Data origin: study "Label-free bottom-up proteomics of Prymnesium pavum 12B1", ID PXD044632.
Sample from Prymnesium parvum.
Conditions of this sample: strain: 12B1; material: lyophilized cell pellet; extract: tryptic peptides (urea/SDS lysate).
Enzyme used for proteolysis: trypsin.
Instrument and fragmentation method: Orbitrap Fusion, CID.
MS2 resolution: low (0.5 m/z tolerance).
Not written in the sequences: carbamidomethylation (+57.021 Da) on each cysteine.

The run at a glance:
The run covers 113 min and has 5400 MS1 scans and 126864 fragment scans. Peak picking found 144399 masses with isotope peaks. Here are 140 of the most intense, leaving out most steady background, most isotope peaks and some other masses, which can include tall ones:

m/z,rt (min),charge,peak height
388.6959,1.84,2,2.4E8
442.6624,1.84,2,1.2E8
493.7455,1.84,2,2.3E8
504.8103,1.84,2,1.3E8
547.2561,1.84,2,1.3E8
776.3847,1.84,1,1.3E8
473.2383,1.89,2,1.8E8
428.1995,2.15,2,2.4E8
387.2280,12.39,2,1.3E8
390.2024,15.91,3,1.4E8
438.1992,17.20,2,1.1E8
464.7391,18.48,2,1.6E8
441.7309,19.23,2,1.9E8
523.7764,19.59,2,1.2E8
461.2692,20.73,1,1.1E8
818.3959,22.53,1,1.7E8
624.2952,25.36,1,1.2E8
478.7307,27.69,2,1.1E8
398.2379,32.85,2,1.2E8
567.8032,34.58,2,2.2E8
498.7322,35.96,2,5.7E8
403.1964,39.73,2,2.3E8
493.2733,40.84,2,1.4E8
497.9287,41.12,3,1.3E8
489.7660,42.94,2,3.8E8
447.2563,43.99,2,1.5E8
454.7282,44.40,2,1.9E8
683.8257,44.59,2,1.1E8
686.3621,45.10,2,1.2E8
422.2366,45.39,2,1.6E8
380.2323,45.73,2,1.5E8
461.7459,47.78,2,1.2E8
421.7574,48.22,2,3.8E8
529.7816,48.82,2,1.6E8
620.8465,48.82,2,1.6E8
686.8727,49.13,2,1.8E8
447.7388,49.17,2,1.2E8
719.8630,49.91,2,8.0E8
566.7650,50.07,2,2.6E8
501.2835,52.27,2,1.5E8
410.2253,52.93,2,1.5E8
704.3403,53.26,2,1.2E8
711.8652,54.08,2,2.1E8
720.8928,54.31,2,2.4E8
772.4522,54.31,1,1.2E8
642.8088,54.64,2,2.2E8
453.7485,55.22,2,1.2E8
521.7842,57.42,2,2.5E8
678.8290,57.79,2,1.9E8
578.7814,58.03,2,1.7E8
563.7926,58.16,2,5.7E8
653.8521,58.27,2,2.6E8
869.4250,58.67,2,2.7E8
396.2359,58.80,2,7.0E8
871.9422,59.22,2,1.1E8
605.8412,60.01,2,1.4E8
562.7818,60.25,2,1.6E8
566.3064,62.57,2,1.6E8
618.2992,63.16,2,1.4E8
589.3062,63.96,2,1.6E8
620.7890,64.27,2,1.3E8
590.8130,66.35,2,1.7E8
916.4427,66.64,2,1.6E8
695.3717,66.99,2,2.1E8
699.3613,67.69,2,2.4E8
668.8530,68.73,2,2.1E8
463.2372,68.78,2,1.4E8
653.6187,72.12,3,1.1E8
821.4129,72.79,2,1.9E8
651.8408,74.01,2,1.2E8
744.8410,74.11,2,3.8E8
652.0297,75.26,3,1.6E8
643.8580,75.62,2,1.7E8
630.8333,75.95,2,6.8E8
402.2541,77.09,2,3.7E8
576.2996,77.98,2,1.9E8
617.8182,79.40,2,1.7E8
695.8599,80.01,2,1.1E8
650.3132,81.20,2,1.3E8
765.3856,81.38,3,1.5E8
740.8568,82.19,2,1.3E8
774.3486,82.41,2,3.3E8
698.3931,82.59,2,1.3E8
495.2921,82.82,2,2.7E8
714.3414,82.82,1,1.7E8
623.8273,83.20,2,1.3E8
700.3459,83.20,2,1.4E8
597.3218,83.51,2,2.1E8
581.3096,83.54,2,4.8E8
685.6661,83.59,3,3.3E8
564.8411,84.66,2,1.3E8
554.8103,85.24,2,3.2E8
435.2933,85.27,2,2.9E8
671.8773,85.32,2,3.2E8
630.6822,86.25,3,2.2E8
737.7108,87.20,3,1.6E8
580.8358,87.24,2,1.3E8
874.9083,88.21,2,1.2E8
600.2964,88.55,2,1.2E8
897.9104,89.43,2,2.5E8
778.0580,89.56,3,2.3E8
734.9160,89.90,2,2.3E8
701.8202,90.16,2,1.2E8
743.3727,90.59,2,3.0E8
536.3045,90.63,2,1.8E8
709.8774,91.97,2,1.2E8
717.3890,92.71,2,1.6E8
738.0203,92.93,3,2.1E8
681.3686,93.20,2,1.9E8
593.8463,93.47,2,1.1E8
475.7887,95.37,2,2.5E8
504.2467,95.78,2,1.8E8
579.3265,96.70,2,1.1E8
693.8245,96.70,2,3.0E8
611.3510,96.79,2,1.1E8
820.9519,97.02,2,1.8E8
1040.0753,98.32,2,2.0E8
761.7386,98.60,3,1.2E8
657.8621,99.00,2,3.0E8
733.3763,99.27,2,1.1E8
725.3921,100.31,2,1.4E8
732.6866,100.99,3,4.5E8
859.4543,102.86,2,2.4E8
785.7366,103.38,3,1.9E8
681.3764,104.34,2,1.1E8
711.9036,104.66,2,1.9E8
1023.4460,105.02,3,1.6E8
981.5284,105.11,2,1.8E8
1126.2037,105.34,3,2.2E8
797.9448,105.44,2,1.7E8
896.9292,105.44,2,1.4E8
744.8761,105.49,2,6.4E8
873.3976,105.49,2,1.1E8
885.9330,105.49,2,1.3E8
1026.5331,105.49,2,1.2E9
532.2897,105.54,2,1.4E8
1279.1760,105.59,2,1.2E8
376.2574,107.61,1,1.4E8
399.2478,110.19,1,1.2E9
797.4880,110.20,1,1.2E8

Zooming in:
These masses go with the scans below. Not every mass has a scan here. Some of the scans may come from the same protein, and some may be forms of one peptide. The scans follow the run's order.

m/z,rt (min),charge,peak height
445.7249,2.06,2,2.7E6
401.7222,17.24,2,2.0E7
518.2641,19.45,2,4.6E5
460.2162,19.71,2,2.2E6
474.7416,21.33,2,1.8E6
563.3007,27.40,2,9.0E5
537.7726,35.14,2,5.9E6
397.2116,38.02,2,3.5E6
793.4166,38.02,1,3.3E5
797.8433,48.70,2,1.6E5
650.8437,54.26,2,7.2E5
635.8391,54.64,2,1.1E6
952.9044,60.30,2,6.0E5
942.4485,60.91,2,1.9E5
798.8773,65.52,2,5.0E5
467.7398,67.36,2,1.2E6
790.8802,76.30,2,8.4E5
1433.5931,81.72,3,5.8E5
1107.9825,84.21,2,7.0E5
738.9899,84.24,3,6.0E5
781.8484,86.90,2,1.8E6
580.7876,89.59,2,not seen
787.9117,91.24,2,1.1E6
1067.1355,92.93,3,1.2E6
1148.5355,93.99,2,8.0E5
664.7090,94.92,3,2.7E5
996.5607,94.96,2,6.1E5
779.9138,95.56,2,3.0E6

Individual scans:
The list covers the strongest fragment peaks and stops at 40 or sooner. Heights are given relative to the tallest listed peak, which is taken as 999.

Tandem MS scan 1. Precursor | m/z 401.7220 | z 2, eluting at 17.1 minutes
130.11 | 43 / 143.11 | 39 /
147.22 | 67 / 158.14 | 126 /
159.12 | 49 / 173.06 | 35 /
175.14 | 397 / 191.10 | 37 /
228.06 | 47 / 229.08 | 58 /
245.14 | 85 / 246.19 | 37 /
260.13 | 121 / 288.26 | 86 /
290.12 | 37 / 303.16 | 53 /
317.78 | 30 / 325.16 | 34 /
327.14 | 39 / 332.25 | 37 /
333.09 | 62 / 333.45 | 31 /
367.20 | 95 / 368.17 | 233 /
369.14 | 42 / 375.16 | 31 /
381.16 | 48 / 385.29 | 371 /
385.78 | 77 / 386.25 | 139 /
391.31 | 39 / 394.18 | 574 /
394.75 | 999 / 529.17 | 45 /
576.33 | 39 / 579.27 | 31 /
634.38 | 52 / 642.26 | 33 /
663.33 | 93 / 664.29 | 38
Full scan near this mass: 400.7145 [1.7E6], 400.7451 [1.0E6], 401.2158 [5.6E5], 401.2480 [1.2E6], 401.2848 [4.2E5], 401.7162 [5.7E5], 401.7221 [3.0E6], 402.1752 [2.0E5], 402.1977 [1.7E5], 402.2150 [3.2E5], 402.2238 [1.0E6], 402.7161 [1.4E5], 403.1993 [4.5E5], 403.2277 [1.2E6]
Candidates, best first: no reliable match

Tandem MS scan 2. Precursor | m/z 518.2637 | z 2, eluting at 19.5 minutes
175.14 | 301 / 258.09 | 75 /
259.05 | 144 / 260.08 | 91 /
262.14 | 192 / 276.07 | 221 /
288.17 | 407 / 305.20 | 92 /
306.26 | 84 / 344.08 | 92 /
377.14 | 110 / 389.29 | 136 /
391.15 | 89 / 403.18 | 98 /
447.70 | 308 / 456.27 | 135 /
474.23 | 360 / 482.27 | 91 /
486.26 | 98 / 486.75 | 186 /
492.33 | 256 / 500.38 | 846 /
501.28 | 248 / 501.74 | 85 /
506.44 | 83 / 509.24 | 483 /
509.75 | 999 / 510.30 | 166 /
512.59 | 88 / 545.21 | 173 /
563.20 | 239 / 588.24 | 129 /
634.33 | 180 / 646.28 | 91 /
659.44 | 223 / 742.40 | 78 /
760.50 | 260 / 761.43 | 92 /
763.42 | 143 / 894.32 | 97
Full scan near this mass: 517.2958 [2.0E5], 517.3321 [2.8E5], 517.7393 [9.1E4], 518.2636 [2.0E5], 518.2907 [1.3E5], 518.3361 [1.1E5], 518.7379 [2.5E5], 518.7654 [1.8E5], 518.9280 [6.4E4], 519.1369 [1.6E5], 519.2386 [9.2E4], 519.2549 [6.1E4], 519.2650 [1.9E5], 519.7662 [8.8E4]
Candidates, best first: {"M(ox)QTAAQTLR": "99%"}
Protein: Uncharacterized protein (AB1Y20_023415, A0AB34JFE1)
Peak assignments:
m/z 175.14: y1
m/z 258.09: b2-H2O
m/z 259.05: b2-NH3
m/z 276.07: b2
m/z 288.17: y2
m/z 377.14: b3
m/z 389.29: y3
m/z 509.24: prec-H2O++
m/z 588.24: y5
m/z 659.44: y6
m/z 742.40: y7-H2O
m/z 760.50: y7
m/z 761.43: y7 13C

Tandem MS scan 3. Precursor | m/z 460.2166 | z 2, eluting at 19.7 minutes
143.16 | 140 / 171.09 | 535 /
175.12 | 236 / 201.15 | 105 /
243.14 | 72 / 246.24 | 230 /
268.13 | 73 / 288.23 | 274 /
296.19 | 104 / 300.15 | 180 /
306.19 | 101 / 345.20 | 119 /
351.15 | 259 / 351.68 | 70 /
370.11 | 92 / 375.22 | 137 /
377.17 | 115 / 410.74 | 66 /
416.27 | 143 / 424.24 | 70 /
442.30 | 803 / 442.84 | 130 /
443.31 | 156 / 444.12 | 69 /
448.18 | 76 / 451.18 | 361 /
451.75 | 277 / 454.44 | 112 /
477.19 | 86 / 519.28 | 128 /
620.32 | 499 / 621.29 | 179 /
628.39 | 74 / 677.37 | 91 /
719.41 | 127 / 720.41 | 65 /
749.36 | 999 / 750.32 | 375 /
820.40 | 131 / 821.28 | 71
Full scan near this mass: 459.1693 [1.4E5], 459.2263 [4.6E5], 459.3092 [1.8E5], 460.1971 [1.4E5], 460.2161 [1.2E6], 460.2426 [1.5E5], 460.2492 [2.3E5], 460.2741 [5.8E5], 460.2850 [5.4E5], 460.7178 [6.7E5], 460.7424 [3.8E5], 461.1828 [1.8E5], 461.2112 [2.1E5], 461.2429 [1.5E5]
Candidates, best first: {"VAEGDAAMR": "99%"}
Protein: Uncharacterized protein (AB1Y20_009249, A0AB34K3U3)
Peak assignments:
m/z 143.16: a2
m/z 171.09: b2
m/z 175.12: y1
m/z 288.23: y2-H2O
m/z 300.15: b3
m/z 306.19: y2
m/z 375.22: y7++
m/z 377.17: y3
m/z 410.74: y8++
m/z 448.18: y4
m/z 451.18: prec-H2O++
m/z 620.32: y6
m/z 621.29: y6 13C
m/z 749.36: y7
m/z 750.32: y7 13C
m/z 820.40: y8
m/z 821.28: y8 13C

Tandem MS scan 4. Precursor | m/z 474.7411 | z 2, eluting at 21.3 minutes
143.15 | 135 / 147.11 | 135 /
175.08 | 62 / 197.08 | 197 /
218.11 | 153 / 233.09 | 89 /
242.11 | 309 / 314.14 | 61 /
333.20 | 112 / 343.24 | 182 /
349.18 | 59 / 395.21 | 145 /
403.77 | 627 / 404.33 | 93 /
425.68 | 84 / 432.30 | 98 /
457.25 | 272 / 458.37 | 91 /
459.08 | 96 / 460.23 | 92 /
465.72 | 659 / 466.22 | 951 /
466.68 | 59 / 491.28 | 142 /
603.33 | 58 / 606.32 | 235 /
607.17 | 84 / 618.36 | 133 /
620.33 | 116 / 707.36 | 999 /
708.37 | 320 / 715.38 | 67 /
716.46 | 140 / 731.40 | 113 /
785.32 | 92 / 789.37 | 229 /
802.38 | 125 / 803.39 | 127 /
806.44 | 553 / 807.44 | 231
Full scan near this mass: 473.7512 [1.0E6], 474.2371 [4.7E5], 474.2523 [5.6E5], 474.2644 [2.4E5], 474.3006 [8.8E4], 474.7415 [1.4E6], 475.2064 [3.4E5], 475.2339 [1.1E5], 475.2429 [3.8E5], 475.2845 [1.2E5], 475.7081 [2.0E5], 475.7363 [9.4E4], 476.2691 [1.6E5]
Candidates, best first: {"AAVTQEMAK": "99%"}
Protein: Uncharacterized protein (AB1Y20_023415, A0AB34JFE1)
Peak assignments:
m/z 143.15: b2
m/z 147.11: y1
m/z 218.11: y2
m/z 242.11: b3
m/z 343.24: b4
m/z 349.18: y3
m/z 403.77: y7++
m/z 466.22: prec-H2O++
m/z 606.32: y5
m/z 607.17: y5 13C
m/z 707.36: y6
m/z 708.37: y6 13C
m/z 731.40: b7
m/z 785.32: b8-NH3
m/z 789.37: y7-NH3
m/z 802.38: b8
m/z 806.44: y7
m/z 807.44: y7 13C

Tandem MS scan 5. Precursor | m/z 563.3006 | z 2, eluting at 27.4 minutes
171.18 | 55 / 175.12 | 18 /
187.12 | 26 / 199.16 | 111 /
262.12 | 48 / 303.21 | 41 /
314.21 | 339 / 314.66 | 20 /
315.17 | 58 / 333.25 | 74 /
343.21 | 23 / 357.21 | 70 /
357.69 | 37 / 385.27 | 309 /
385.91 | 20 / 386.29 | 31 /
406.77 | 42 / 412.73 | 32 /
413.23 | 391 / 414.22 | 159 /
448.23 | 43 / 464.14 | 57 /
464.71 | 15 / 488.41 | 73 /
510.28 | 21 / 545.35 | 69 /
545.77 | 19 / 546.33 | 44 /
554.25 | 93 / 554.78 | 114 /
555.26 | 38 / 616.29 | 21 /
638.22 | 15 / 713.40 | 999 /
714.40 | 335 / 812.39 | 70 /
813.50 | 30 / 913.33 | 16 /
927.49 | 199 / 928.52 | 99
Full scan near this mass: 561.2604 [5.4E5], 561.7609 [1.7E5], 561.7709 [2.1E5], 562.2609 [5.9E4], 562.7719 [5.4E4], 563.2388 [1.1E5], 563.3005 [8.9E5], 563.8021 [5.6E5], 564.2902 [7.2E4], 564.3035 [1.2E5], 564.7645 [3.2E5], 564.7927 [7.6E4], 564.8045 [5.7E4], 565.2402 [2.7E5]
Candidates, best first: {"VVDVPQGQQR": "99%"}
Protein: Protein kinase domain-containing protein (AB1Y20_017186, A0AB34IAC3)
Peak assignments:
m/z 171.18: a2
m/z 175.12: y1
m/z 199.16: b2
m/z 303.21: y2
m/z 314.21: b3
m/z 357.21: y6++
m/z 385.27: a4
m/z 406.77: y7++
m/z 413.23: b4
m/z 488.41: y4
m/z 510.28: b5
m/z 554.25: prec-H2O++
m/z 616.29: y5
m/z 713.40: y6
m/z 714.40: y6 13C
m/z 812.39: y7
m/z 813.50: y7 13C
m/z 927.49: y8
m/z 928.52: y8 13C

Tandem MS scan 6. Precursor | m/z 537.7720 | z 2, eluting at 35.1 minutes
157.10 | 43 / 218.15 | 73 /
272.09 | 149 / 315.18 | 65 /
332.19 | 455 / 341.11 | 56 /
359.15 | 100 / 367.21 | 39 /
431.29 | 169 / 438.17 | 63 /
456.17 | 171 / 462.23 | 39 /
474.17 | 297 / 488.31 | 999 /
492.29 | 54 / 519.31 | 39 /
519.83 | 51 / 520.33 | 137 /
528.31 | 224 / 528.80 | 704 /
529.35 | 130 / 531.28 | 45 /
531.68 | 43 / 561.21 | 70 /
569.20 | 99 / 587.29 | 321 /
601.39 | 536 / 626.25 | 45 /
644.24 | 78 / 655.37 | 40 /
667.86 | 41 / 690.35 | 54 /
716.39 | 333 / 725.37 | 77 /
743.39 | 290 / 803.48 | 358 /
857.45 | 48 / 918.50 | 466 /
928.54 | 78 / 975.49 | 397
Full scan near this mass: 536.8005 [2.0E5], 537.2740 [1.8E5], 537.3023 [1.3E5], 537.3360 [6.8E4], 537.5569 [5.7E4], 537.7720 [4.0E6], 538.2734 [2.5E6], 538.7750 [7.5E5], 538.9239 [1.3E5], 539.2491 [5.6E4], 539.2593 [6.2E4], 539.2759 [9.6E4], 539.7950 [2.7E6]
Candidates, best first: {"VGDSDLGVNAK": "99%"}
Protein: 4a-hydroxytetrahydrobiopterin dehydratase (AB1Y20_013313, A0AB34INY4)
Peak assignments:
m/z 157.10: b2
m/z 218.15: y2
m/z 272.09: b3
m/z 315.18: y3-NH3
m/z 332.19: y3
m/z 341.11: b4-H2O
m/z 359.15: b4
m/z 431.29: y4
m/z 456.17: b5-H2O
m/z 474.17: b5
m/z 488.31: y5
m/z 528.80: prec-H2O++
m/z 569.20: b6-H2O
m/z 587.29: b6
m/z 601.39: y6
m/z 626.25: b7-H2O
m/z 644.24: b7
m/z 716.39: y7
m/z 725.37: b8-H2O
m/z 743.39: b8
m/z 803.48: y8
m/z 857.45: b9
m/z 918.50: y9
m/z 928.54: b10
m/z 975.49: y10

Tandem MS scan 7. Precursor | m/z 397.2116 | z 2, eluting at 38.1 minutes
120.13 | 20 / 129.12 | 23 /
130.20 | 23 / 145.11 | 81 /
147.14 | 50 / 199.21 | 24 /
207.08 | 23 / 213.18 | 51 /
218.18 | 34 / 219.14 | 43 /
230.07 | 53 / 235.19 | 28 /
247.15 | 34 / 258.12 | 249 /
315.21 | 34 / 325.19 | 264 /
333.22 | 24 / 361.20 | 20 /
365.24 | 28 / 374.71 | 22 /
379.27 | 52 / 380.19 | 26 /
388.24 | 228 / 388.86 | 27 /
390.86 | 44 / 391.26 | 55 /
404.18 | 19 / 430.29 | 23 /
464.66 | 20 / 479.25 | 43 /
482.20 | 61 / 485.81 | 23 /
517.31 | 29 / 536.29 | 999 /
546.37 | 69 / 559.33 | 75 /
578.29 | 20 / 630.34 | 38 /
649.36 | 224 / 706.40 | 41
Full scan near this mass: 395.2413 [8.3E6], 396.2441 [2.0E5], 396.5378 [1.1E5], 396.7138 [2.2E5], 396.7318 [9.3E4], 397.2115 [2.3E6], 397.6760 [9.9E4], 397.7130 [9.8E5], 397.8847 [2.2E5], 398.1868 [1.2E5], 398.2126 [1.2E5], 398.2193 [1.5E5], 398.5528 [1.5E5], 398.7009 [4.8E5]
Candidates, best first: {"SGIGNFAK": "99%"}
Protein: 4a-hydroxytetrahydrobiopterin dehydratase (AB1Y20_013313, A0AB34INY4)
Peak assignments:
m/z 120.13: F immonium
m/z 129.12: y1-H2O
m/z 145.11: b2
m/z 147.14: y1
m/z 218.18: y2
m/z 230.07: a3
m/z 258.12: b3
m/z 315.21: b4
m/z 325.19: y6++
m/z 365.24: y3
m/z 388.24: prec-H2O++
m/z 479.25: y4
m/z 536.29: y5
m/z 559.33: b6-NH3
m/z 630.34: b7-NH3
m/z 649.36: y6
m/z 706.40: y7

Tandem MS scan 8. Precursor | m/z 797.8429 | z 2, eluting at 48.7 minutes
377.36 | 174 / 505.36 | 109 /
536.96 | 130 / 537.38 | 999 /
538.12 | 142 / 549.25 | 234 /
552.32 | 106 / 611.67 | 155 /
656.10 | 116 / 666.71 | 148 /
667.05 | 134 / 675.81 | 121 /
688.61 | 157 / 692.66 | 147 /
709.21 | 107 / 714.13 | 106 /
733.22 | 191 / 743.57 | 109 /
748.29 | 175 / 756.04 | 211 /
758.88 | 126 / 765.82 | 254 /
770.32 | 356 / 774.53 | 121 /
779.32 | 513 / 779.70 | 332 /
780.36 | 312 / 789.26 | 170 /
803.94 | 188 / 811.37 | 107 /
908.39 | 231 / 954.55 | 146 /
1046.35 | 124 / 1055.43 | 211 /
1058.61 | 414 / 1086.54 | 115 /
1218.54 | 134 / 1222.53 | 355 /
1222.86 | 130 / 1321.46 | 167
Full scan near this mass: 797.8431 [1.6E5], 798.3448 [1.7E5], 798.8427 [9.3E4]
Candidates, best first: {"VYNYTEM(ox)EQM(ox)VR": "99%"}
Protein: ENTH domain-containing protein (AB1Y20_023036, A0AB34JD78)
Peak assignments:
m/z 549.25: y4
m/z 666.71: y10++
m/z 748.29: y11++
m/z 770.32: b6
m/z 1046.35: b8
m/z 1055.43: y8
m/z 1218.54: y9
m/z 1321.46: b10

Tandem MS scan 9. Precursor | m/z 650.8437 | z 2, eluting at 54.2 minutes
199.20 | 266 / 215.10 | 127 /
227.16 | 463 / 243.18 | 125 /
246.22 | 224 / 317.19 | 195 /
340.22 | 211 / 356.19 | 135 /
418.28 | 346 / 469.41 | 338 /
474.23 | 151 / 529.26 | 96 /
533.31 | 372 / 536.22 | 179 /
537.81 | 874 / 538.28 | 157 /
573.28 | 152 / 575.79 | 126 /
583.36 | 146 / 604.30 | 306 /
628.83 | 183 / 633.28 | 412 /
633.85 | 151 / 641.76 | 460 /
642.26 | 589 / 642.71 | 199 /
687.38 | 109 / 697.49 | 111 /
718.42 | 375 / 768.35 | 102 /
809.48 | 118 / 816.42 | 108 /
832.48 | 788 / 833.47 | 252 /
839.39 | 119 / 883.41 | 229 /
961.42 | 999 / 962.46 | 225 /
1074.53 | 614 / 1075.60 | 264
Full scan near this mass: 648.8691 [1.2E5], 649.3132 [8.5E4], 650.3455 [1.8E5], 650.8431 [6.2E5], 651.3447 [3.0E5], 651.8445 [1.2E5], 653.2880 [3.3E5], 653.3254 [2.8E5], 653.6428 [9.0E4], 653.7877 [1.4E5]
Candidates, best first: {"LLLENNADTAAR": "99%"}
Protein: Protein kinase domain-containing protein (AB1Y20_017186, A0AB34IAC3)
Peak assignments:
m/z 199.20: a2
m/z 227.16: b2
m/z 246.22: y2
m/z 317.19: y3
m/z 340.22: b3
m/z 418.28: y4
m/z 469.41: b4
m/z 533.31: y5
m/z 537.81: y10++
m/z 583.36: b5
m/z 604.30: y6
m/z 642.26: prec-H2O++
m/z 697.49: b6
m/z 718.42: y7
m/z 768.35: b7
m/z 832.48: y8
m/z 833.47: y8 13C
m/z 883.41: b8
m/z 961.42: y9
m/z 962.46: y9 13C
m/z 1074.53: y10
m/z 1075.60: y10 13C

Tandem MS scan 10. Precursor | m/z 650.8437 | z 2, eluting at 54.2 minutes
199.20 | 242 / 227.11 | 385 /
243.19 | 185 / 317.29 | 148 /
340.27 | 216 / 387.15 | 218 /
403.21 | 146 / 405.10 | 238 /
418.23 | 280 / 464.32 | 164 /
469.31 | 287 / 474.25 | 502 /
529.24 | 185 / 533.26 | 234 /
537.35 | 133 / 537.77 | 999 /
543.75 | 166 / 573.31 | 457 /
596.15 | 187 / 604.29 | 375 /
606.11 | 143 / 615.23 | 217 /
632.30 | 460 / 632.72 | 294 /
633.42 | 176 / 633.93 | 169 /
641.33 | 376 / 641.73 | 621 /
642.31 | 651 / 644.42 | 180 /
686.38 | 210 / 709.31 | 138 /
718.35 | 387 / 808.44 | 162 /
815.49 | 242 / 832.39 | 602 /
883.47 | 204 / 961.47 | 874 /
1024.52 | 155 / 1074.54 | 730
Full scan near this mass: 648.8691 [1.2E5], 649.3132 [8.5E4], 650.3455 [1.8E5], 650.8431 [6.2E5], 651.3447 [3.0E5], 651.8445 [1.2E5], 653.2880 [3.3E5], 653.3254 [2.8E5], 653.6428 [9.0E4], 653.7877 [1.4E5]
Same precursor as scan 9 and at about the same time. Recurring here: that scan's y4, y5, y6, y7, y8, y9, y10 and y10++.
Candidates, best first: {"LLLENNADTAAR": "99%"}
Protein: Protein kinase domain-containing protein (AB1Y20_017186, A0AB34IAC3)
Peak assignments:
m/z 199.20: a2
m/z 227.11: b2
m/z 317.29: y3
m/z 340.27: b3
m/z 418.23: y4
m/z 469.31: b4
m/z 533.26: y5
m/z 537.77: y10++
m/z 604.29: y6
m/z 642.31: prec-H2O++
m/z 718.35: y7
m/z 832.39: y8
m/z 883.47: b8
m/z 961.47: y9
m/z 1074.54: y10

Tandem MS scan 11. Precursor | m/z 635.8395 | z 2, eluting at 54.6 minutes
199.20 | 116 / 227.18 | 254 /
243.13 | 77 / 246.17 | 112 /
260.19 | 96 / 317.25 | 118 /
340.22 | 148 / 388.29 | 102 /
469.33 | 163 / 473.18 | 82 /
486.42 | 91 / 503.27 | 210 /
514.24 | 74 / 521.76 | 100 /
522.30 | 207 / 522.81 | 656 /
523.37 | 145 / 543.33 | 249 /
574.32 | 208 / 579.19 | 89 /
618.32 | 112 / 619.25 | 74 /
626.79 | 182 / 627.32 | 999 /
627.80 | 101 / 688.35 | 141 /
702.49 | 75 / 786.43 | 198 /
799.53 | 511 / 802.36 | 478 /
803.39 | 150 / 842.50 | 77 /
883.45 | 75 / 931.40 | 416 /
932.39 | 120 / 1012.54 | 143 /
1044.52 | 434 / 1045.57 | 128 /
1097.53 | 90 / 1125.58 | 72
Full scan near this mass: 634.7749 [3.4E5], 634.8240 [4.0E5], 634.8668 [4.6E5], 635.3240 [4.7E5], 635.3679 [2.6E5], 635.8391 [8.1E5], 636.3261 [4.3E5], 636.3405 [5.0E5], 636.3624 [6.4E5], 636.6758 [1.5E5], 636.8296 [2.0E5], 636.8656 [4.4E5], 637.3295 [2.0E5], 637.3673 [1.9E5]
Candidates, best first: {"LLLENNADAAAR": "99%"}
Protein: a variant or close relative of Protein kinase domain-containing protein (AB1Y20_017186, A0AB34IAC3)
Peak assignments:
m/z 199.20: a2
m/z 227.18: b2
m/z 246.17: y2
m/z 317.25: y3
m/z 340.22: b3
m/z 388.29: y4
m/z 469.33: b4
m/z 503.27: y5
m/z 522.81: y10++
m/z 574.32: y6
m/z 627.32: prec-H2O++
m/z 688.35: y7
m/z 802.36: y8
m/z 803.39: y8 13C
m/z 883.45: b8
m/z 931.40: y9
m/z 932.39: y9 13C
m/z 1044.52: y10
m/z 1045.57: y10 13C

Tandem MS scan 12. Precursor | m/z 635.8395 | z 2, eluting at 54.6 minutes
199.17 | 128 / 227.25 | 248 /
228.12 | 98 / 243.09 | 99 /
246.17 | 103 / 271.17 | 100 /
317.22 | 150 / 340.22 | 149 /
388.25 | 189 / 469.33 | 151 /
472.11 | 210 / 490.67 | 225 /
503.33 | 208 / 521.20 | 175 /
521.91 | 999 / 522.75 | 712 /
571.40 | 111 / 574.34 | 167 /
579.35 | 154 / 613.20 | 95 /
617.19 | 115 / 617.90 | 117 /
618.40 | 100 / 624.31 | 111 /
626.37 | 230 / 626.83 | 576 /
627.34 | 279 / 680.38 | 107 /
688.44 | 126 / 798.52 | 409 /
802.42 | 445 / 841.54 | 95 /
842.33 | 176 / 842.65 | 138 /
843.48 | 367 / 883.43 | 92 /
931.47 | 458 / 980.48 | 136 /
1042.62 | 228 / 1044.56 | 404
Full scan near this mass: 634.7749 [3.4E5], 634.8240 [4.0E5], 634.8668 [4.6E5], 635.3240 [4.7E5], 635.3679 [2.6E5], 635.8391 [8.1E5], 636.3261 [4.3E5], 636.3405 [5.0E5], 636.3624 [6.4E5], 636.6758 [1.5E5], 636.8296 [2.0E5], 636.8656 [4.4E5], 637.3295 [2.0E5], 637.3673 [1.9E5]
Same precursor as scan 11 and at about the same time. Recurring here: that scan's y3, y4, y5, y6, y7, y8, y9 and y10.
Candidates, best first: {"LLLENNADAAAR": "99%"}
Protein: a variant or close relative of Protein kinase domain-containing protein (AB1Y20_017186, A0AB34IAC3)
Peak assignments:
m/z 199.17: a2
m/z 227.25: b2
m/z 246.17: y2
m/z 317.22: y3
m/z 340.22: b3
m/z 388.25: y4
m/z 469.33: b4
m/z 503.33: y5
m/z 574.34: y6
m/z 579.35: y11++
m/z 626.83: prec-H2O++
m/z 680.38: b6-NH3
m/z 688.44: y7
m/z 802.42: y8
m/z 883.43: b8
m/z 931.47: y9
m/z 1044.56: y10

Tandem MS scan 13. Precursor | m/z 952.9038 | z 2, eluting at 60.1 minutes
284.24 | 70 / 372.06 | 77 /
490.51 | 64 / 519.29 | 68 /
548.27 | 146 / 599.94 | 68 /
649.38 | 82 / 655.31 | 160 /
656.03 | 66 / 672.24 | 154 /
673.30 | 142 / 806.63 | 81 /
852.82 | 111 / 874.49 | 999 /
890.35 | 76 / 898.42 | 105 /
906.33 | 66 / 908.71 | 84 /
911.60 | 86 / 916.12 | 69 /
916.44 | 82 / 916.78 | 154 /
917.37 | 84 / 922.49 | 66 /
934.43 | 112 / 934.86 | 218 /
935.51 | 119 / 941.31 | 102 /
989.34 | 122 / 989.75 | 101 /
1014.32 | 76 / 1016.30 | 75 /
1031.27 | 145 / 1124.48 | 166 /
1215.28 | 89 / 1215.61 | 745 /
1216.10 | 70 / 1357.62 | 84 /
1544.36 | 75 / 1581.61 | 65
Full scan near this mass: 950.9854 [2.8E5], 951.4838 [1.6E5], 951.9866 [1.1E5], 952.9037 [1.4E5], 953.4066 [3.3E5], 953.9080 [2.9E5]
Candidates, best first: {"EATCNNPEDPQTELMR": "90%"}
Protein: ENTH domain-containing protein (AB1Y20_023036, A0AB34JD78)
Peak assignments:
m/z 284.24: b3-H2O
m/z 548.27: y4 or a5
m/z 649.38: y5
m/z 672.24: b6-H2O
m/z 852.82: y14++
m/z 874.49: y7
m/z 898.42: b8-H2O
m/z 916.44: b8
m/z 989.34: y8
m/z 1014.32: b9-NH3
m/z 1031.27: b9
m/z 1215.61: y10
m/z 1357.62: b12
m/z 1581.61: b14-H2O

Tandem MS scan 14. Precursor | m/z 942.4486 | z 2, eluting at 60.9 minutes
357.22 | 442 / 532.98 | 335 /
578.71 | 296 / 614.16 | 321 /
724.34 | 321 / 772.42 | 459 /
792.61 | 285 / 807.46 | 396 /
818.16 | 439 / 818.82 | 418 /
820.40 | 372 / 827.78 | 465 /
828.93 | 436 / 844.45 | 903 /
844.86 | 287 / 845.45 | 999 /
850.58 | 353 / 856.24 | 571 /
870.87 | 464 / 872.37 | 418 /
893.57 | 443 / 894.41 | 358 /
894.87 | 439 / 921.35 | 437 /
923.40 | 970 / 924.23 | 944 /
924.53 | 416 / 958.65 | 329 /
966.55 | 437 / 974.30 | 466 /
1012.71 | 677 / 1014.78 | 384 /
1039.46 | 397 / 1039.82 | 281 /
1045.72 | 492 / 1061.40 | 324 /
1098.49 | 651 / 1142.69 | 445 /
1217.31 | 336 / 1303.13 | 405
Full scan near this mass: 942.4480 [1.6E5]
Candidates, best first: {"VPEPEGDDSLPTGAAATTR": "90%"}
Protein: ubiquitinyl hydrolase 1 (AB1Y20_001278, A0AB34K7P4)
Peak assignments:
m/z 724.34: b7
m/z 844.45: y17++
m/z 845.45: y9
m/z 958.65: y10
m/z 1039.46: b10
m/z 1045.72: y11

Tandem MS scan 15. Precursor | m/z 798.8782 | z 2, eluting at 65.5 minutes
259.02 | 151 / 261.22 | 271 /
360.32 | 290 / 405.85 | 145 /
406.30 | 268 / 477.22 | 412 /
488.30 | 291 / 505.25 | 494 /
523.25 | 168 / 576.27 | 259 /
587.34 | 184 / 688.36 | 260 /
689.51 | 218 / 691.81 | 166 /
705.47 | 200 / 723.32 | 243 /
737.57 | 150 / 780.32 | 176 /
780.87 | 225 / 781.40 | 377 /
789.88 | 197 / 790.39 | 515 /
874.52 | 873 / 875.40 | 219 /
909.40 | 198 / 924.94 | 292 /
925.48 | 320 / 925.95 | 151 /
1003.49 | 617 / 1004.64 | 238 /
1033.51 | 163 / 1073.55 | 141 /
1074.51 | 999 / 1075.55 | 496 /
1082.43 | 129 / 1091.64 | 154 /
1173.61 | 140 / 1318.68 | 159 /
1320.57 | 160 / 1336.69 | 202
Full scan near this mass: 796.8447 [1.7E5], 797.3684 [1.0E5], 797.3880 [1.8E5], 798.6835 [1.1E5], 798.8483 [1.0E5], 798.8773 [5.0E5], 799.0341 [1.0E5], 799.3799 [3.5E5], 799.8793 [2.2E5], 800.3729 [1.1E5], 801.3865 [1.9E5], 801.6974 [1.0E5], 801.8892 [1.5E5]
Candidates, best first: {"EM(ox)FVAEGETVQVGGK": "99%"}
Protein: dihydrolipoyllysine-residue succinyltransferase (AB1Y20_022056, A0AB34JFR1)
Peak assignments:
m/z 259.02: b2-H2O
m/z 261.22: y3
m/z 360.32: y4
m/z 406.30: b3-H2O
m/z 488.30: y5
m/z 505.25: b4-H2O
m/z 523.25: b4
m/z 576.27: b5-H2O
m/z 587.34: y6
m/z 688.36: y7
m/z 723.32: b6
m/z 780.32: b7
m/z 789.88: prec-H2O++
m/z 874.52: y9
m/z 875.40: y9 13C
m/z 909.40: b8
m/z 1003.49: y10
m/z 1004.64: y10 13C
m/z 1074.51: y11
m/z 1075.55: y11 13C
m/z 1173.61: y12
m/z 1318.68: b12-H2O
m/z 1320.57: y13
m/z 1336.69: b12

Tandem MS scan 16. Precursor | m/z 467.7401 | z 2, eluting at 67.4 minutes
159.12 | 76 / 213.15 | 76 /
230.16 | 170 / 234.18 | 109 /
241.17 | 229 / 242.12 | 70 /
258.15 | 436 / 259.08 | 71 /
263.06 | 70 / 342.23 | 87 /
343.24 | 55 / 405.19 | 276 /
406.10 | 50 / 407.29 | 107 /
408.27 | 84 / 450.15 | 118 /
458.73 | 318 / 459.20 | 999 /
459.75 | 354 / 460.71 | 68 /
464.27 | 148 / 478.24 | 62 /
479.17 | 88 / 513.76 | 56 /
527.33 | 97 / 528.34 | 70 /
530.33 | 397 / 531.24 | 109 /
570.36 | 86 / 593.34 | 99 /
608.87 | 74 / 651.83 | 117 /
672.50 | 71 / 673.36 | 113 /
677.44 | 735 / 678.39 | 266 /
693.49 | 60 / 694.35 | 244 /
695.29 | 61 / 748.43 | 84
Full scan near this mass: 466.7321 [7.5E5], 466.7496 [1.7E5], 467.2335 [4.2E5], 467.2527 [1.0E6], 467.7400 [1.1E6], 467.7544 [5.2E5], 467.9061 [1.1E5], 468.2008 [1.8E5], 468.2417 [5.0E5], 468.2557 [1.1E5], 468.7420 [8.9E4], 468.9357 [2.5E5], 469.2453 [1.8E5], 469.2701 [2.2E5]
Candidates, best first: {"WAFPAGASK": "70%"}
Protein: 4a-hydroxytetrahydrobiopterin dehydratase (AB1Y20_013313, A0AB34INY4), if the peptide is right
Peak assignments:
m/z 230.16: a2
m/z 234.18: y2
m/z 241.17: b2-NH3
m/z 258.15: b2
m/z 405.19: b3
m/z 406.10: b3 13C
m/z 459.20: prec-H2O++
m/z 530.33: y6
m/z 531.24: y6 13C
m/z 673.36: a7
m/z 677.44: y7
m/z 678.39: y7 13C
m/z 748.43: y8

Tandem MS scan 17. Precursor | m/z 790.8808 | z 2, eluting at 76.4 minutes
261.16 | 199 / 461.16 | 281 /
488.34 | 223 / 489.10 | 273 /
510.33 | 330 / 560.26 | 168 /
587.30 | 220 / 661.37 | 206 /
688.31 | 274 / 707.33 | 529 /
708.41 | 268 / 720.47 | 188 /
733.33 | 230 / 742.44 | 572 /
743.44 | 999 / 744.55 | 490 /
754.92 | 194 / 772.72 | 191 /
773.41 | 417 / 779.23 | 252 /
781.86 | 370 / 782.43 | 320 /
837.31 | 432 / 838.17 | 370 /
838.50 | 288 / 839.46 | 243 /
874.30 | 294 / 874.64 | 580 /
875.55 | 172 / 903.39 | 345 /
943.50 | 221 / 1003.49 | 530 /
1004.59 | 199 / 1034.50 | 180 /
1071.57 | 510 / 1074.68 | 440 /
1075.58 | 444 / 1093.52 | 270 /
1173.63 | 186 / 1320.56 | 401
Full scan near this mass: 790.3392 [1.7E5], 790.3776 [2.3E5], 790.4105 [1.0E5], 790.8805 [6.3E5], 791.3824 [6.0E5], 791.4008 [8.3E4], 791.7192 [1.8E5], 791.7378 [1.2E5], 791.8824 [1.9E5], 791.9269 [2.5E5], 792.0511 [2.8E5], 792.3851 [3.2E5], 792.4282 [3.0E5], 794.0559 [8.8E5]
Relative to scan 15, the neutral mass is about 15.99 Da lighter. Recurring here: scan 15's y5, y6, y7, y9, y10, y11 and y12. Shifted by that mass: that scan's b6 to 707.33.
Candidates, best first: {"EMFVAEGETVQVGGK": "99%"}
Protein: dihydrolipoyllysine-residue succinyltransferase (AB1Y20_022056, A0AB34JFR1)
Peak assignments:
m/z 261.16: y3 or b2
m/z 488.34: y5
m/z 489.10: b4-H2O
m/z 560.26: b5-H2O
m/z 587.30: y6
m/z 688.31: y7
m/z 707.33: b6
m/z 708.41: b6 13C
m/z 781.86: prec-H2O++
m/z 874.64: y9
m/z 875.55: y9 13C
m/z 1003.49: y10
m/z 1004.59: y10 13C
m/z 1074.68: y11
m/z 1093.52: b10
m/z 1173.63: y12
m/z 1320.56: y13 or b12

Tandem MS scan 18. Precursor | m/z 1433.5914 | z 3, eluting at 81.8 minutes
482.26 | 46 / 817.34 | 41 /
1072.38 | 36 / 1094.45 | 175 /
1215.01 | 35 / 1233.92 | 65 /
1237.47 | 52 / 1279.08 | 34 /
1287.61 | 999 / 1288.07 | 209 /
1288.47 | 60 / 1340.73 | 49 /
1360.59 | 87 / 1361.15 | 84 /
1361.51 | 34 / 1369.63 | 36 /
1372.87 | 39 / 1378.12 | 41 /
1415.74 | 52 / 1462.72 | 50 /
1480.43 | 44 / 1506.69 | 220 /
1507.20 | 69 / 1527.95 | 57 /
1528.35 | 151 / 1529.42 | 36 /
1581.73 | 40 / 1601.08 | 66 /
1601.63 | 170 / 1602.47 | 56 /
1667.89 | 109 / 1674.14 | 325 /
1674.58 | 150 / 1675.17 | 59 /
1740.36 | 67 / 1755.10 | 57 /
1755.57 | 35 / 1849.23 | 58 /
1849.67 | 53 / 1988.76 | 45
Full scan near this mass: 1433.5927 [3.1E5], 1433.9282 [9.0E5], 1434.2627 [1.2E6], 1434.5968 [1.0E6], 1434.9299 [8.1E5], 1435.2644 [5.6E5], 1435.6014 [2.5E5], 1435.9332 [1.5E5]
Candidates, best first: no confident match

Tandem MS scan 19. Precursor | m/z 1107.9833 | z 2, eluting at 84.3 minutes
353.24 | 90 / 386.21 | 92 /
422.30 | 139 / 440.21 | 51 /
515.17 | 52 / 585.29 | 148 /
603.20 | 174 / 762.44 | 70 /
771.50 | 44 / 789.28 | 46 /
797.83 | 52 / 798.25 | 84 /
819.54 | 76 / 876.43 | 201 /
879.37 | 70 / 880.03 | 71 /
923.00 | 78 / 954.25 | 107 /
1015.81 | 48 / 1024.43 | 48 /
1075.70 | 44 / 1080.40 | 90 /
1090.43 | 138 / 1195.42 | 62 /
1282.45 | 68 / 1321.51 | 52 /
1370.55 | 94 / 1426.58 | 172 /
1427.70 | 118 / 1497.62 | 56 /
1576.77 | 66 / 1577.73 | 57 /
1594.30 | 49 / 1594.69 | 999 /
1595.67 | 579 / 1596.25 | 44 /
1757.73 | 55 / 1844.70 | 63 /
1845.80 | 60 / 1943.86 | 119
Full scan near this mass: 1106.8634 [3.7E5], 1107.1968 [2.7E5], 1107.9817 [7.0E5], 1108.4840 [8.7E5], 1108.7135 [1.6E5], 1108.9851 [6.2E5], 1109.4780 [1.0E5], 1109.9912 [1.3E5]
Candidates, best first: {"EQLSYPAGSSDGFGGDNFNPR": "99%"}
Protein: ENTH domain-containing protein (AB1Y20_023036, A0AB34JD78)
Peak assignments:
m/z 353.24: b3-H2O
m/z 386.21: y3
m/z 440.21: b4-H2O
m/z 515.17: y4-H2O
m/z 603.20: b5-H2O
m/z 762.44: y6
m/z 771.50: b7-H2O
m/z 789.28: b7
m/z 798.25: y16++
m/z 819.54: y7
m/z 876.43: y8
m/z 879.37: y17++
m/z 923.00: y18++
m/z 1080.40: y10
m/z 1195.42: y11
m/z 1282.45: y12
m/z 1321.51: b13-H2O
m/z 1426.58: y14
m/z 1427.70: y14 13C
m/z 1497.62: y15
m/z 1576.77: y16-H2O
m/z 1594.69: y16
m/z 1595.67: y16 13C
m/z 1757.73: y17
m/z 1844.70: y18
m/z 1845.80: y18 13C
m/z 1943.86: b19

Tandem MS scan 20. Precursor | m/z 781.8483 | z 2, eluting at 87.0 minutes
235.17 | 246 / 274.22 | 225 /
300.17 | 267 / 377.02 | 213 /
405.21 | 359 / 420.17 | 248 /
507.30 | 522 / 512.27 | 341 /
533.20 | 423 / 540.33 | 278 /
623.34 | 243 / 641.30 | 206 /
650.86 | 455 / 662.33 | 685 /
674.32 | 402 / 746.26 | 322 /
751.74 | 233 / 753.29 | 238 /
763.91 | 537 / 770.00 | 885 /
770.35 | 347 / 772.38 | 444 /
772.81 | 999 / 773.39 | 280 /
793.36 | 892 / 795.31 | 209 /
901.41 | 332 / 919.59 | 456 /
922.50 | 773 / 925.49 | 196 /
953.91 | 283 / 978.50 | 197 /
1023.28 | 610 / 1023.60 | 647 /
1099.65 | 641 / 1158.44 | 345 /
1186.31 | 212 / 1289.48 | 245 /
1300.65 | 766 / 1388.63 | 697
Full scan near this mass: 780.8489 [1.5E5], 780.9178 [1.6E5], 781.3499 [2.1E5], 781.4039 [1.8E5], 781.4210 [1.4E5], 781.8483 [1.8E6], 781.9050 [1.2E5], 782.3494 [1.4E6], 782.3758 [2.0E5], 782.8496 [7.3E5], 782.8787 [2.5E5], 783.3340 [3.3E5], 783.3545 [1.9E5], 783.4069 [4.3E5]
Compared with scan 8, the neutral mass is about 31.99 Da lighter. The peaks in common include scan 8's b6. Moved by the same mass, divided by the ion's charge: that scan's b10 to 1289.48, y8 to 1023.60, y10++ to 650.86.
Candidates, best first: {"VYNYTEMEQMVR": "99%"}
Protein: ENTH domain-containing protein (AB1Y20_023036, A0AB34JD78)
Peak assignments:
m/z 235.17: a2
m/z 274.22: y2
m/z 377.02: b3
m/z 405.21: y3
m/z 512.27: y8++ or a4
m/z 533.20: y4
m/z 540.33: b4
m/z 623.34: b5-H2O
m/z 641.30: b5
m/z 650.86: y10++
m/z 662.33: y5
m/z 753.29: b6-NH3
m/z 770.35: b6
m/z 772.81: prec-H2O++
m/z 793.36: y6
m/z 901.41: b7
m/z 922.50: y7
m/z 1023.60: y8
m/z 1158.44: b9
m/z 1289.48: b10
m/z 1300.65: y10
m/z 1388.63: b11

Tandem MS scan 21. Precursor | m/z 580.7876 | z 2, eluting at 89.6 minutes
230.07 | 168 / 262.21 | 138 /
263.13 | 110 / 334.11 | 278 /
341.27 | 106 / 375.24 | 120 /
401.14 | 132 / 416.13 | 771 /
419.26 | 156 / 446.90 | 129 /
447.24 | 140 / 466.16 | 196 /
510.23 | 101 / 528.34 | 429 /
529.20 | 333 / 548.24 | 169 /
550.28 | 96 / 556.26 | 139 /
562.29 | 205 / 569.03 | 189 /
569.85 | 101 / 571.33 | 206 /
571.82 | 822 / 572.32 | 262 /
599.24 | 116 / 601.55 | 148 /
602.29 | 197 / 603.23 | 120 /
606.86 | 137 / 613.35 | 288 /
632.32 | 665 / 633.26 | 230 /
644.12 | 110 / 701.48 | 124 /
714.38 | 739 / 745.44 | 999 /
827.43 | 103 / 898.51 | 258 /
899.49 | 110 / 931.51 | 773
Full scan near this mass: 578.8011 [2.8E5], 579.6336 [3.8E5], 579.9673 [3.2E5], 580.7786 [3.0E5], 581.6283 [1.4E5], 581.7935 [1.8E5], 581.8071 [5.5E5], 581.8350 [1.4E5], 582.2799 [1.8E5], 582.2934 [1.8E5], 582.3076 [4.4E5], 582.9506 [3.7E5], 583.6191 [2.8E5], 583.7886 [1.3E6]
Candidates, best first: {"FDALTGFYAR": "99%"}
Protein: Uncharacterized protein (AB1Y20_009813, A0AB34K1Y4)
Peak assignments:
m/z 263.13: b2
m/z 334.11: b3
m/z 419.26: a4
m/z 447.24: b4
m/z 548.24: b5
m/z 556.26: y4
m/z 571.82: prec-H2O++
m/z 613.35: y5
m/z 714.38: y6
m/z 827.43: y7
m/z 898.51: y8
m/z 899.49: y8 13C

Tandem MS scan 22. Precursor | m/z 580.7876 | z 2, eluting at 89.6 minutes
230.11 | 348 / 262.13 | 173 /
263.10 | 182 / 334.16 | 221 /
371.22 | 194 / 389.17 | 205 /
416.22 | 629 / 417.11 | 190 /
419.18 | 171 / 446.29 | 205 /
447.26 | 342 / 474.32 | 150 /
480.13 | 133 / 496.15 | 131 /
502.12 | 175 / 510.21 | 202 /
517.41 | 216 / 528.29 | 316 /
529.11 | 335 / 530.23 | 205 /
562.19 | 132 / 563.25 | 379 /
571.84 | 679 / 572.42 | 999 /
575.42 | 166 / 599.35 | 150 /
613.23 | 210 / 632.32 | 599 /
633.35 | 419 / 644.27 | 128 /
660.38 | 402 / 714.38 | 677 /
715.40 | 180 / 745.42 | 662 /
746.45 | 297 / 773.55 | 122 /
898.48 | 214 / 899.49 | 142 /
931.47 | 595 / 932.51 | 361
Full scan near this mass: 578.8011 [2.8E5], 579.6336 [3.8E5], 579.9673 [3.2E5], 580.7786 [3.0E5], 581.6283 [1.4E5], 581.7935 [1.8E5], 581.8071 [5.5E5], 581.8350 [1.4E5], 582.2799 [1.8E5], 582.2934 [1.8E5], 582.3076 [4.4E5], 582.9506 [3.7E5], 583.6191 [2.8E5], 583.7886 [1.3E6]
Same precursor as scan 21 and at about the same time. The peaks in common include scan 21's b2, b3, b4, y5, y6 and y8.
Candidates, best first: {"FDALTGFYAR": "90%"}
Protein: Uncharacterized protein (AB1Y20_009813, A0AB34K1Y4)
Peak assignments:
m/z 263.10: b2
m/z 334.16: b3
m/z 419.18: a4
m/z 447.26: b4
m/z 571.84: prec-H2O++
m/z 613.23: y5
m/z 714.38: y6
m/z 715.40: y6 13C
m/z 898.48: y8
m/z 899.49: y8 13C

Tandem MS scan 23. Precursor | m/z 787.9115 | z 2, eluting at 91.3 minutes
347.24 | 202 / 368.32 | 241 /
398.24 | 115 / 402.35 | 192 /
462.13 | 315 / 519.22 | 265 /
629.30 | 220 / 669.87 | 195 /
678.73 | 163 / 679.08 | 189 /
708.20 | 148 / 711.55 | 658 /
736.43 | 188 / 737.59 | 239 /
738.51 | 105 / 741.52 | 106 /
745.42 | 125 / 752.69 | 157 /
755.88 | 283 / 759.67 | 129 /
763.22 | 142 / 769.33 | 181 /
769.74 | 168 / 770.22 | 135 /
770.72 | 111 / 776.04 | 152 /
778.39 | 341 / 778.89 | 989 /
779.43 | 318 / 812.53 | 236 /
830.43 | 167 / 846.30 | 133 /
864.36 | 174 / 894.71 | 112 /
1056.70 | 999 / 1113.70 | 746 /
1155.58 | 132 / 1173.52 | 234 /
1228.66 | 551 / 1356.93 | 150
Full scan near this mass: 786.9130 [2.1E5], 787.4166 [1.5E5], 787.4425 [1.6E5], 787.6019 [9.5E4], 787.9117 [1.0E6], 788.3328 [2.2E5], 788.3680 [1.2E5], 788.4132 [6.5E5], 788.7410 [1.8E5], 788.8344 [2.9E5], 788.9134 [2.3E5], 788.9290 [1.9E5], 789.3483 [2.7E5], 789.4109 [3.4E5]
Candidates, best first: {"M(ox)AQDGPFTPIVLAAK": "99%"}
Protein: PS II complex 12 kDa extrinsic protein (AB1Y20_022858, A0AB34JDQ8)
Peak assignments:
m/z 347.24: b3
m/z 402.35: y4
m/z 462.13: b4
m/z 519.22: b5
m/z 669.87: y13-H2O++
m/z 679.08: y13++
m/z 711.55: y7
m/z 745.42: b7-H2O
m/z 763.22: b7
m/z 778.89: prec-H2O++
m/z 812.53: y8
m/z 846.30: b8-H2O
m/z 864.36: b8
m/z 1056.70: y10
m/z 1113.70: y11
m/z 1155.58: b11-H2O
m/z 1173.52: b11
m/z 1228.66: y12

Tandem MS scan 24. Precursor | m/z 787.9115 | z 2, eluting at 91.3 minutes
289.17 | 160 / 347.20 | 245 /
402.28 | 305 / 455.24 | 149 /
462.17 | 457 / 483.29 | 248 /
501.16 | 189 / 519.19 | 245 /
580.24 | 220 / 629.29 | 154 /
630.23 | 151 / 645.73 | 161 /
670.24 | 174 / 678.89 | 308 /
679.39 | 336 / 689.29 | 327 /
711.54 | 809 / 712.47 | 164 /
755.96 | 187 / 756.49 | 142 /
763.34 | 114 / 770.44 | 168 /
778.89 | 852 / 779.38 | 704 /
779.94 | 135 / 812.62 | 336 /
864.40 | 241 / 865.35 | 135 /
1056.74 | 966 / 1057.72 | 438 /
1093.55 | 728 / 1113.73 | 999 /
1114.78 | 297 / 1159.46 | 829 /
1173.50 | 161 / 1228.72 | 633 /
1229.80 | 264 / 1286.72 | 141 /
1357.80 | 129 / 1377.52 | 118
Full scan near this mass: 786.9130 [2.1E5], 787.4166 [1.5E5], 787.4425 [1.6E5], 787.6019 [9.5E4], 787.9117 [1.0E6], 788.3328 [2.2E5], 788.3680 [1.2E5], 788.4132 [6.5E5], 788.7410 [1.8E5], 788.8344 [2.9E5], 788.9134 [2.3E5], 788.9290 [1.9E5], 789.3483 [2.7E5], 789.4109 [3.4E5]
Same precursor as scan 23 and at about the same time. Recurring here: scan 23's b11, y4, y7, y8, y10, y11, y12 and y13++.
Candidates, best first: {"M(ox)AQDGPFTPIVLAAK": "99%"}
Protein: PS II complex 12 kDa extrinsic protein (AB1Y20_022858, A0AB34JDQ8)
Peak assignments:
m/z 289.17: y3
m/z 347.20: b3
m/z 402.28: y4
m/z 462.17: b4
m/z 483.29: y5-H2O
m/z 501.16: b5-H2O
m/z 519.19: b5
m/z 678.89: y13++
m/z 711.54: y7
m/z 712.47: y7 13C
m/z 763.34: b7
m/z 778.89: prec-H2O++
m/z 812.62: y8
m/z 864.40: b8
m/z 865.35: b8 13C
m/z 1056.74: y10
m/z 1057.72: y10 13C
m/z 1113.73: y11
m/z 1114.78: y11 13C
m/z 1173.50: b11
m/z 1228.72: y12
m/z 1229.80: y12 13C
m/z 1286.72: b12
m/z 1357.80: b13

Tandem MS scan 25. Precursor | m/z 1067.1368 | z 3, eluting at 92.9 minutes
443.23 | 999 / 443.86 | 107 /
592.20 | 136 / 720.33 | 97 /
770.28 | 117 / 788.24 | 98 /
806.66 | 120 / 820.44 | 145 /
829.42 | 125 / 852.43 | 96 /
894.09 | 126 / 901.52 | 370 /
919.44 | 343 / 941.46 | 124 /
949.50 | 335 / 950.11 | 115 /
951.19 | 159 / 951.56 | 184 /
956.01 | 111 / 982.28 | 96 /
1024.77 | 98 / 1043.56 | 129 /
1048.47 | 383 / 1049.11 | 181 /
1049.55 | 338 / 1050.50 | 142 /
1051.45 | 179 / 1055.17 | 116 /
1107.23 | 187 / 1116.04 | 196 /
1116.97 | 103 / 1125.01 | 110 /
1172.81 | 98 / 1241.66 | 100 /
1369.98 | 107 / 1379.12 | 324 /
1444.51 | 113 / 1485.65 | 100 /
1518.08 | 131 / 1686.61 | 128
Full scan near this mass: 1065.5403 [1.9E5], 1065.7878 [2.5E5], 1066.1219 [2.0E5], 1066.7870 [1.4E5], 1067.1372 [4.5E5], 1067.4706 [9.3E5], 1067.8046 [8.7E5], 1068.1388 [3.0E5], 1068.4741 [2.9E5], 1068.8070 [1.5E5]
Candidates, best first: {"GEETLKEPDGGWWDADDGPDVTDTAVPGNR": "90%"}
Protein: ENTH domain-containing protein (AB1Y20_023036, A0AB34JD78)
Peak assignments:
m/z 443.23: y4
m/z 770.28: b7-NH3
m/z 829.42: y8
m/z 894.09: b16++
m/z 951.19: y18++
m/z 951.56: b17++
m/z 1048.47: y29+++
m/z 1241.66: y12
m/z 1379.12: b26++
m/z 1485.65: b13

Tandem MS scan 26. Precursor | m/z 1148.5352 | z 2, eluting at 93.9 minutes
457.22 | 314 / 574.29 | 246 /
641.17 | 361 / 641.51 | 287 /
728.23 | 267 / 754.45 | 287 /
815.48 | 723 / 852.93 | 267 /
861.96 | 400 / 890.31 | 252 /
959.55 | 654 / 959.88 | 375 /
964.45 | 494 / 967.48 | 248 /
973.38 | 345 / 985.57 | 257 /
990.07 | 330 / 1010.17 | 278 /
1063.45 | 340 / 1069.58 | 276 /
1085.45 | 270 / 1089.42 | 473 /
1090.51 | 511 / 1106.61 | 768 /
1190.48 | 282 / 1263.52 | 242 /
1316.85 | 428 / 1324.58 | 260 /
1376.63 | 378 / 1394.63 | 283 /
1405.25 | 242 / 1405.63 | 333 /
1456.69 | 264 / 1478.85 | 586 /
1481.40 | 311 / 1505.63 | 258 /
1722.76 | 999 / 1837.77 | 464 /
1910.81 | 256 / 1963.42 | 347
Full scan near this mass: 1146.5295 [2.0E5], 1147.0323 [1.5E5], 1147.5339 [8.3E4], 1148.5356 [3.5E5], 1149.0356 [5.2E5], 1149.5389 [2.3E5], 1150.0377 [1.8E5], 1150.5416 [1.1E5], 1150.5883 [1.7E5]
Candidates, best first: {"GATASADPFGDSLFGSSSP(ox)AAAAPK": "65%", "GATASADPFGDSLFGSSSPAAAAP(ox)K": "5%"}
Protein: ENTH domain-containing protein (AB1Y20_023036, A0AB34JD78), if the peptide is right
Peak assignments (top candidate):
m/z 457.22: y5
m/z 574.29: b7
m/z 641.17: y7
m/z 728.23: y8
m/z 815.48: y9
m/z 852.93: y18-H2O++
m/z 861.96: y18++
m/z 959.55: y11
m/z 1106.61: y12
m/z 1190.48: b13
m/z 1376.63: b15-H2O
m/z 1394.63: b15
m/z 1478.85: y16
m/z 1481.40: b16
m/z 1722.76: y18
m/z 1837.77: y19
m/z 1910.81: b21

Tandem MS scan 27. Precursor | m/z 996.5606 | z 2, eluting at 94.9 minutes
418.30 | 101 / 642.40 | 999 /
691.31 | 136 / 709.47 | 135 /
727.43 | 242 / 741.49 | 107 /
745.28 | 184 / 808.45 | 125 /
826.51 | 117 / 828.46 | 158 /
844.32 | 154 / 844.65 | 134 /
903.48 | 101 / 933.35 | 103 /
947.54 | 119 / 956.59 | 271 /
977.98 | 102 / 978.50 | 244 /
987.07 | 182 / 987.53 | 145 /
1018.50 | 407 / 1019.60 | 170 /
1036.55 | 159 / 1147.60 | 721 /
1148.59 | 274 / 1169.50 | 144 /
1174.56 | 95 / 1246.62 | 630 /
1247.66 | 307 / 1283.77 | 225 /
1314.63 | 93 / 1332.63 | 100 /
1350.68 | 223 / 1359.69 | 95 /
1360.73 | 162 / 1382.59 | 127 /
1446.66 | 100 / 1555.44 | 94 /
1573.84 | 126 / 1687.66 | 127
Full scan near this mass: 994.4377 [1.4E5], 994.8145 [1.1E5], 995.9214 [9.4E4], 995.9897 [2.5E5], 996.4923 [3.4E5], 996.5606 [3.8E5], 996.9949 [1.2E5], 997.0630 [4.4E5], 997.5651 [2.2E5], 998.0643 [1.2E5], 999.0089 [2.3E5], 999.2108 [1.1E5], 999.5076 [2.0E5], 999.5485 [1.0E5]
Candidates, best first: {"GTPQIIVNNVGASVPVASLR": "90%"}
Protein: Uncharacterized protein (AB1Y20_018145, A0AB34JQZ8)
Peak assignments:
m/z 642.40: y6
m/z 691.31: b7-H2O
m/z 709.47: b7
m/z 741.49: y7
m/z 828.46: y8
m/z 956.59: y10
m/z 987.53: prec-H2O++
m/z 1018.50: b10-H2O
m/z 1036.55: b10
m/z 1147.60: b12-NH3
m/z 1148.59: b12-NH3 13C
m/z 1169.50: y12
m/z 1283.77: y13
m/z 1332.63: b14-H2O
m/z 1350.68: b14
m/z 1382.59: y14

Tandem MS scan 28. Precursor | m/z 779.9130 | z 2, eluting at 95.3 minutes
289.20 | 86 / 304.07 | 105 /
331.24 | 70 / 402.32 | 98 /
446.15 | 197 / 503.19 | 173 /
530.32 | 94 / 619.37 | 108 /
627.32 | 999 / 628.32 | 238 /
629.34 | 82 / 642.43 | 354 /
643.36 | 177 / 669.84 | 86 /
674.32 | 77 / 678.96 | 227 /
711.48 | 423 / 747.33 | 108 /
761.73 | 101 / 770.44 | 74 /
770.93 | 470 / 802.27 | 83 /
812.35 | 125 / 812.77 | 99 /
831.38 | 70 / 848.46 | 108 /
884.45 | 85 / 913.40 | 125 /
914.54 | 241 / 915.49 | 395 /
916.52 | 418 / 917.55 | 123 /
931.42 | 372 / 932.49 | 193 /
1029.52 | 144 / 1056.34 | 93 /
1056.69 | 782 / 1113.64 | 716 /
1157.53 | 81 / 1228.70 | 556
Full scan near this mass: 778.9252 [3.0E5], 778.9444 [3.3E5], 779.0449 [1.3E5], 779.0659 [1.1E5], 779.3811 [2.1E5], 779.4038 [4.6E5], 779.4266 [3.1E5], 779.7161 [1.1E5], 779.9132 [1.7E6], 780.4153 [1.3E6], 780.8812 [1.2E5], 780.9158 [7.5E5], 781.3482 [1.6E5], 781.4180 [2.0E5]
Relative to scan 23, this peptide measures about 16.00 Da lighter. Recurring here: that scan's y4, y7, y10, y11, y12 and y13++. Moved by the same mass: that scan's b3 to 331.24, b4 to 446.15, b5 to 503.19, b7 to 747.33, b8 to 848.46.
Candidates, best first: {"MAQDGPFTPIVLAAK": "99%"}
Protein: PS II complex 12 kDa extrinsic protein (AB1Y20_022858, A0AB34JDQ8)
Peak assignments:
m/z 289.20: y3
m/z 331.24: b3
m/z 402.32: y4
m/z 446.15: b4
m/z 503.19: b5
m/z 669.84: y13-H2O++
m/z 678.96: y13++
m/z 711.48: y7
m/z 747.33: b7
m/z 770.93: prec-H2O++
m/z 831.38: b8-NH3
m/z 848.46: b8
m/z 1056.69: y10
m/z 1113.64: y11
m/z 1157.53: b11
m/z 1228.70: y12

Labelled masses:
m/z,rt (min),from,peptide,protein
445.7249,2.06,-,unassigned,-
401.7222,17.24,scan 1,unassigned,-
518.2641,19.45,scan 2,M(ox)QTAAQTLR,Uncharacterized protein (A0AB34JFE1)
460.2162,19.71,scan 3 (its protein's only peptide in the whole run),VAEGDAAMR,Uncharacterized protein (A0AB34K3U3) (rests on one peptide)
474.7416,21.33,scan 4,AAVTQEMAK,Uncharacterized protein (A0AB34JFE1)
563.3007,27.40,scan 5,VVDVPQGQQR,Protein kinase domain-containing protein (A0AB34IAC3)
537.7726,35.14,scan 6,VGDSDLGVNAK,4a-hydroxytetrahydrobiopterin dehydratase (A0AB34INY4)
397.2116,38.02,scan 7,SGIGNFAK,4a-hydroxytetrahydrobiopterin dehydratase (A0AB34INY4)
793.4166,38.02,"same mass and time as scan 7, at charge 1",SGIGNFAK,4a-hydroxytetrahydrobiopterin dehydratase (A0AB34INY4)
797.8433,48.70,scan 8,VYNYTEM(ox)EQM(ox)VR,ENTH domain-containing protein (A0AB34JD78)
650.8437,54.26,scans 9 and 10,LLLENNADTAAR,Protein kinase domain-containing protein (A0AB34IAC3)
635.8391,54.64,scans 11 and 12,LLLENNADAAAR,a variant or close relative of Protein kinase domain-containing protein (A0AB34IAC3)
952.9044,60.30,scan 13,EATCNNPEDPQTELMR,ENTH domain-containing protein (A0AB34JD78)
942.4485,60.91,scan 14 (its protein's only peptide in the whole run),VPEPEGDDSLPTGAAATTR,ubiquitinyl hydrolase 1 (A0AB34K7P4) (rests on one peptide)
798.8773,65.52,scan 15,EM(ox)FVAEGETVQVGGK,dihydrolipoyllysine-residue succinyltransferase (A0AB34JFR1)
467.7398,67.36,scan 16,WAFPAGASK (uncertain),"4a-hydroxytetrahydrobiopterin dehydratase (A0AB34INY4), if the peptide is right"
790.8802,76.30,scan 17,EMFVAEGETVQVGGK,dihydrolipoyllysine-residue succinyltransferase (A0AB34JFR1)
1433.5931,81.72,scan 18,unassigned,-
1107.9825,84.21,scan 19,EQLSYPAGSSDGFGGDNFNPR,ENTH domain-containing protein (A0AB34JD78)
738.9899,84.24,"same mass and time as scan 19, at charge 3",EQLSYPAGSSDGFGGDNFNPR,ENTH domain-containing protein (A0AB34JD78)
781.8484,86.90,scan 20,VYNYTEMEQMVR,ENTH domain-containing protein (A0AB34JD78)
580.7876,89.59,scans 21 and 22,FDALTGFYAR,Uncharacterized protein (A0AB34K1Y4)
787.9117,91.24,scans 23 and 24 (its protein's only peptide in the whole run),M(ox)AQDGPFTPIVLAAK,PS II complex 12 kDa extrinsic protein (A0AB34JDQ8) (rests on one peptide)
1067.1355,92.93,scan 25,GEETLKEPDGGWWDADDGPDVTDTAVPGNR,ENTH domain-containing protein (A0AB34JD78)
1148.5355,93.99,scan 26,GATASADPFGDSLFGSSSP(ox)AAAAPK (uncertain),"ENTH domain-containing protein (A0AB34JD78), if the peptide is right"
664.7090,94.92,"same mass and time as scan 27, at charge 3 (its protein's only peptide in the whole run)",GTPQIIVNNVGASVPVASLR,Uncharacterized protein (A0AB34JQZ8) (rests on one peptide)
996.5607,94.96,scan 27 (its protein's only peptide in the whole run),GTPQIIVNNVGASVPVASLR,Uncharacterized protein (A0AB34JQZ8) (rests on one peptide)
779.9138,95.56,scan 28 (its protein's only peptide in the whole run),MAQDGPFTPIVLAAK,PS II complex 12 kDa extrinsic protein (A0AB34JDQ8) (rests on one peptide)

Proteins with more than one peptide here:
- Scans 2 and 4: 2 peptides of Uncharacterized protein (AB1Y20_023415, A0AB34JFE1). These scans cover residues 108-116 and 118-126 of its 360 residues.
- Scans 5, 9, 10, 11 and 12: 3 peptides of Protein kinase domain-containing protein (AB1Y20_017186, A0AB34IAC3) or of its close relatives.
- Scans 6 and 7: 2 peptides of 4a-hydroxytetrahydrobiopterin dehydratase (AB1Y20_013313, A0AB34INY4). These scans cover residues 126-133 and 162-172 of its 193 residues. Scan 16 may belong here too.
- Scans 8, 13, 19, 20 and 25: 4 peptides of ENTH domain-containing protein (AB1Y20_023036, A0AB34JD78). These scans cover residues 29-56 and 172-222 of its 721 residues. Scan 26 may belong here too.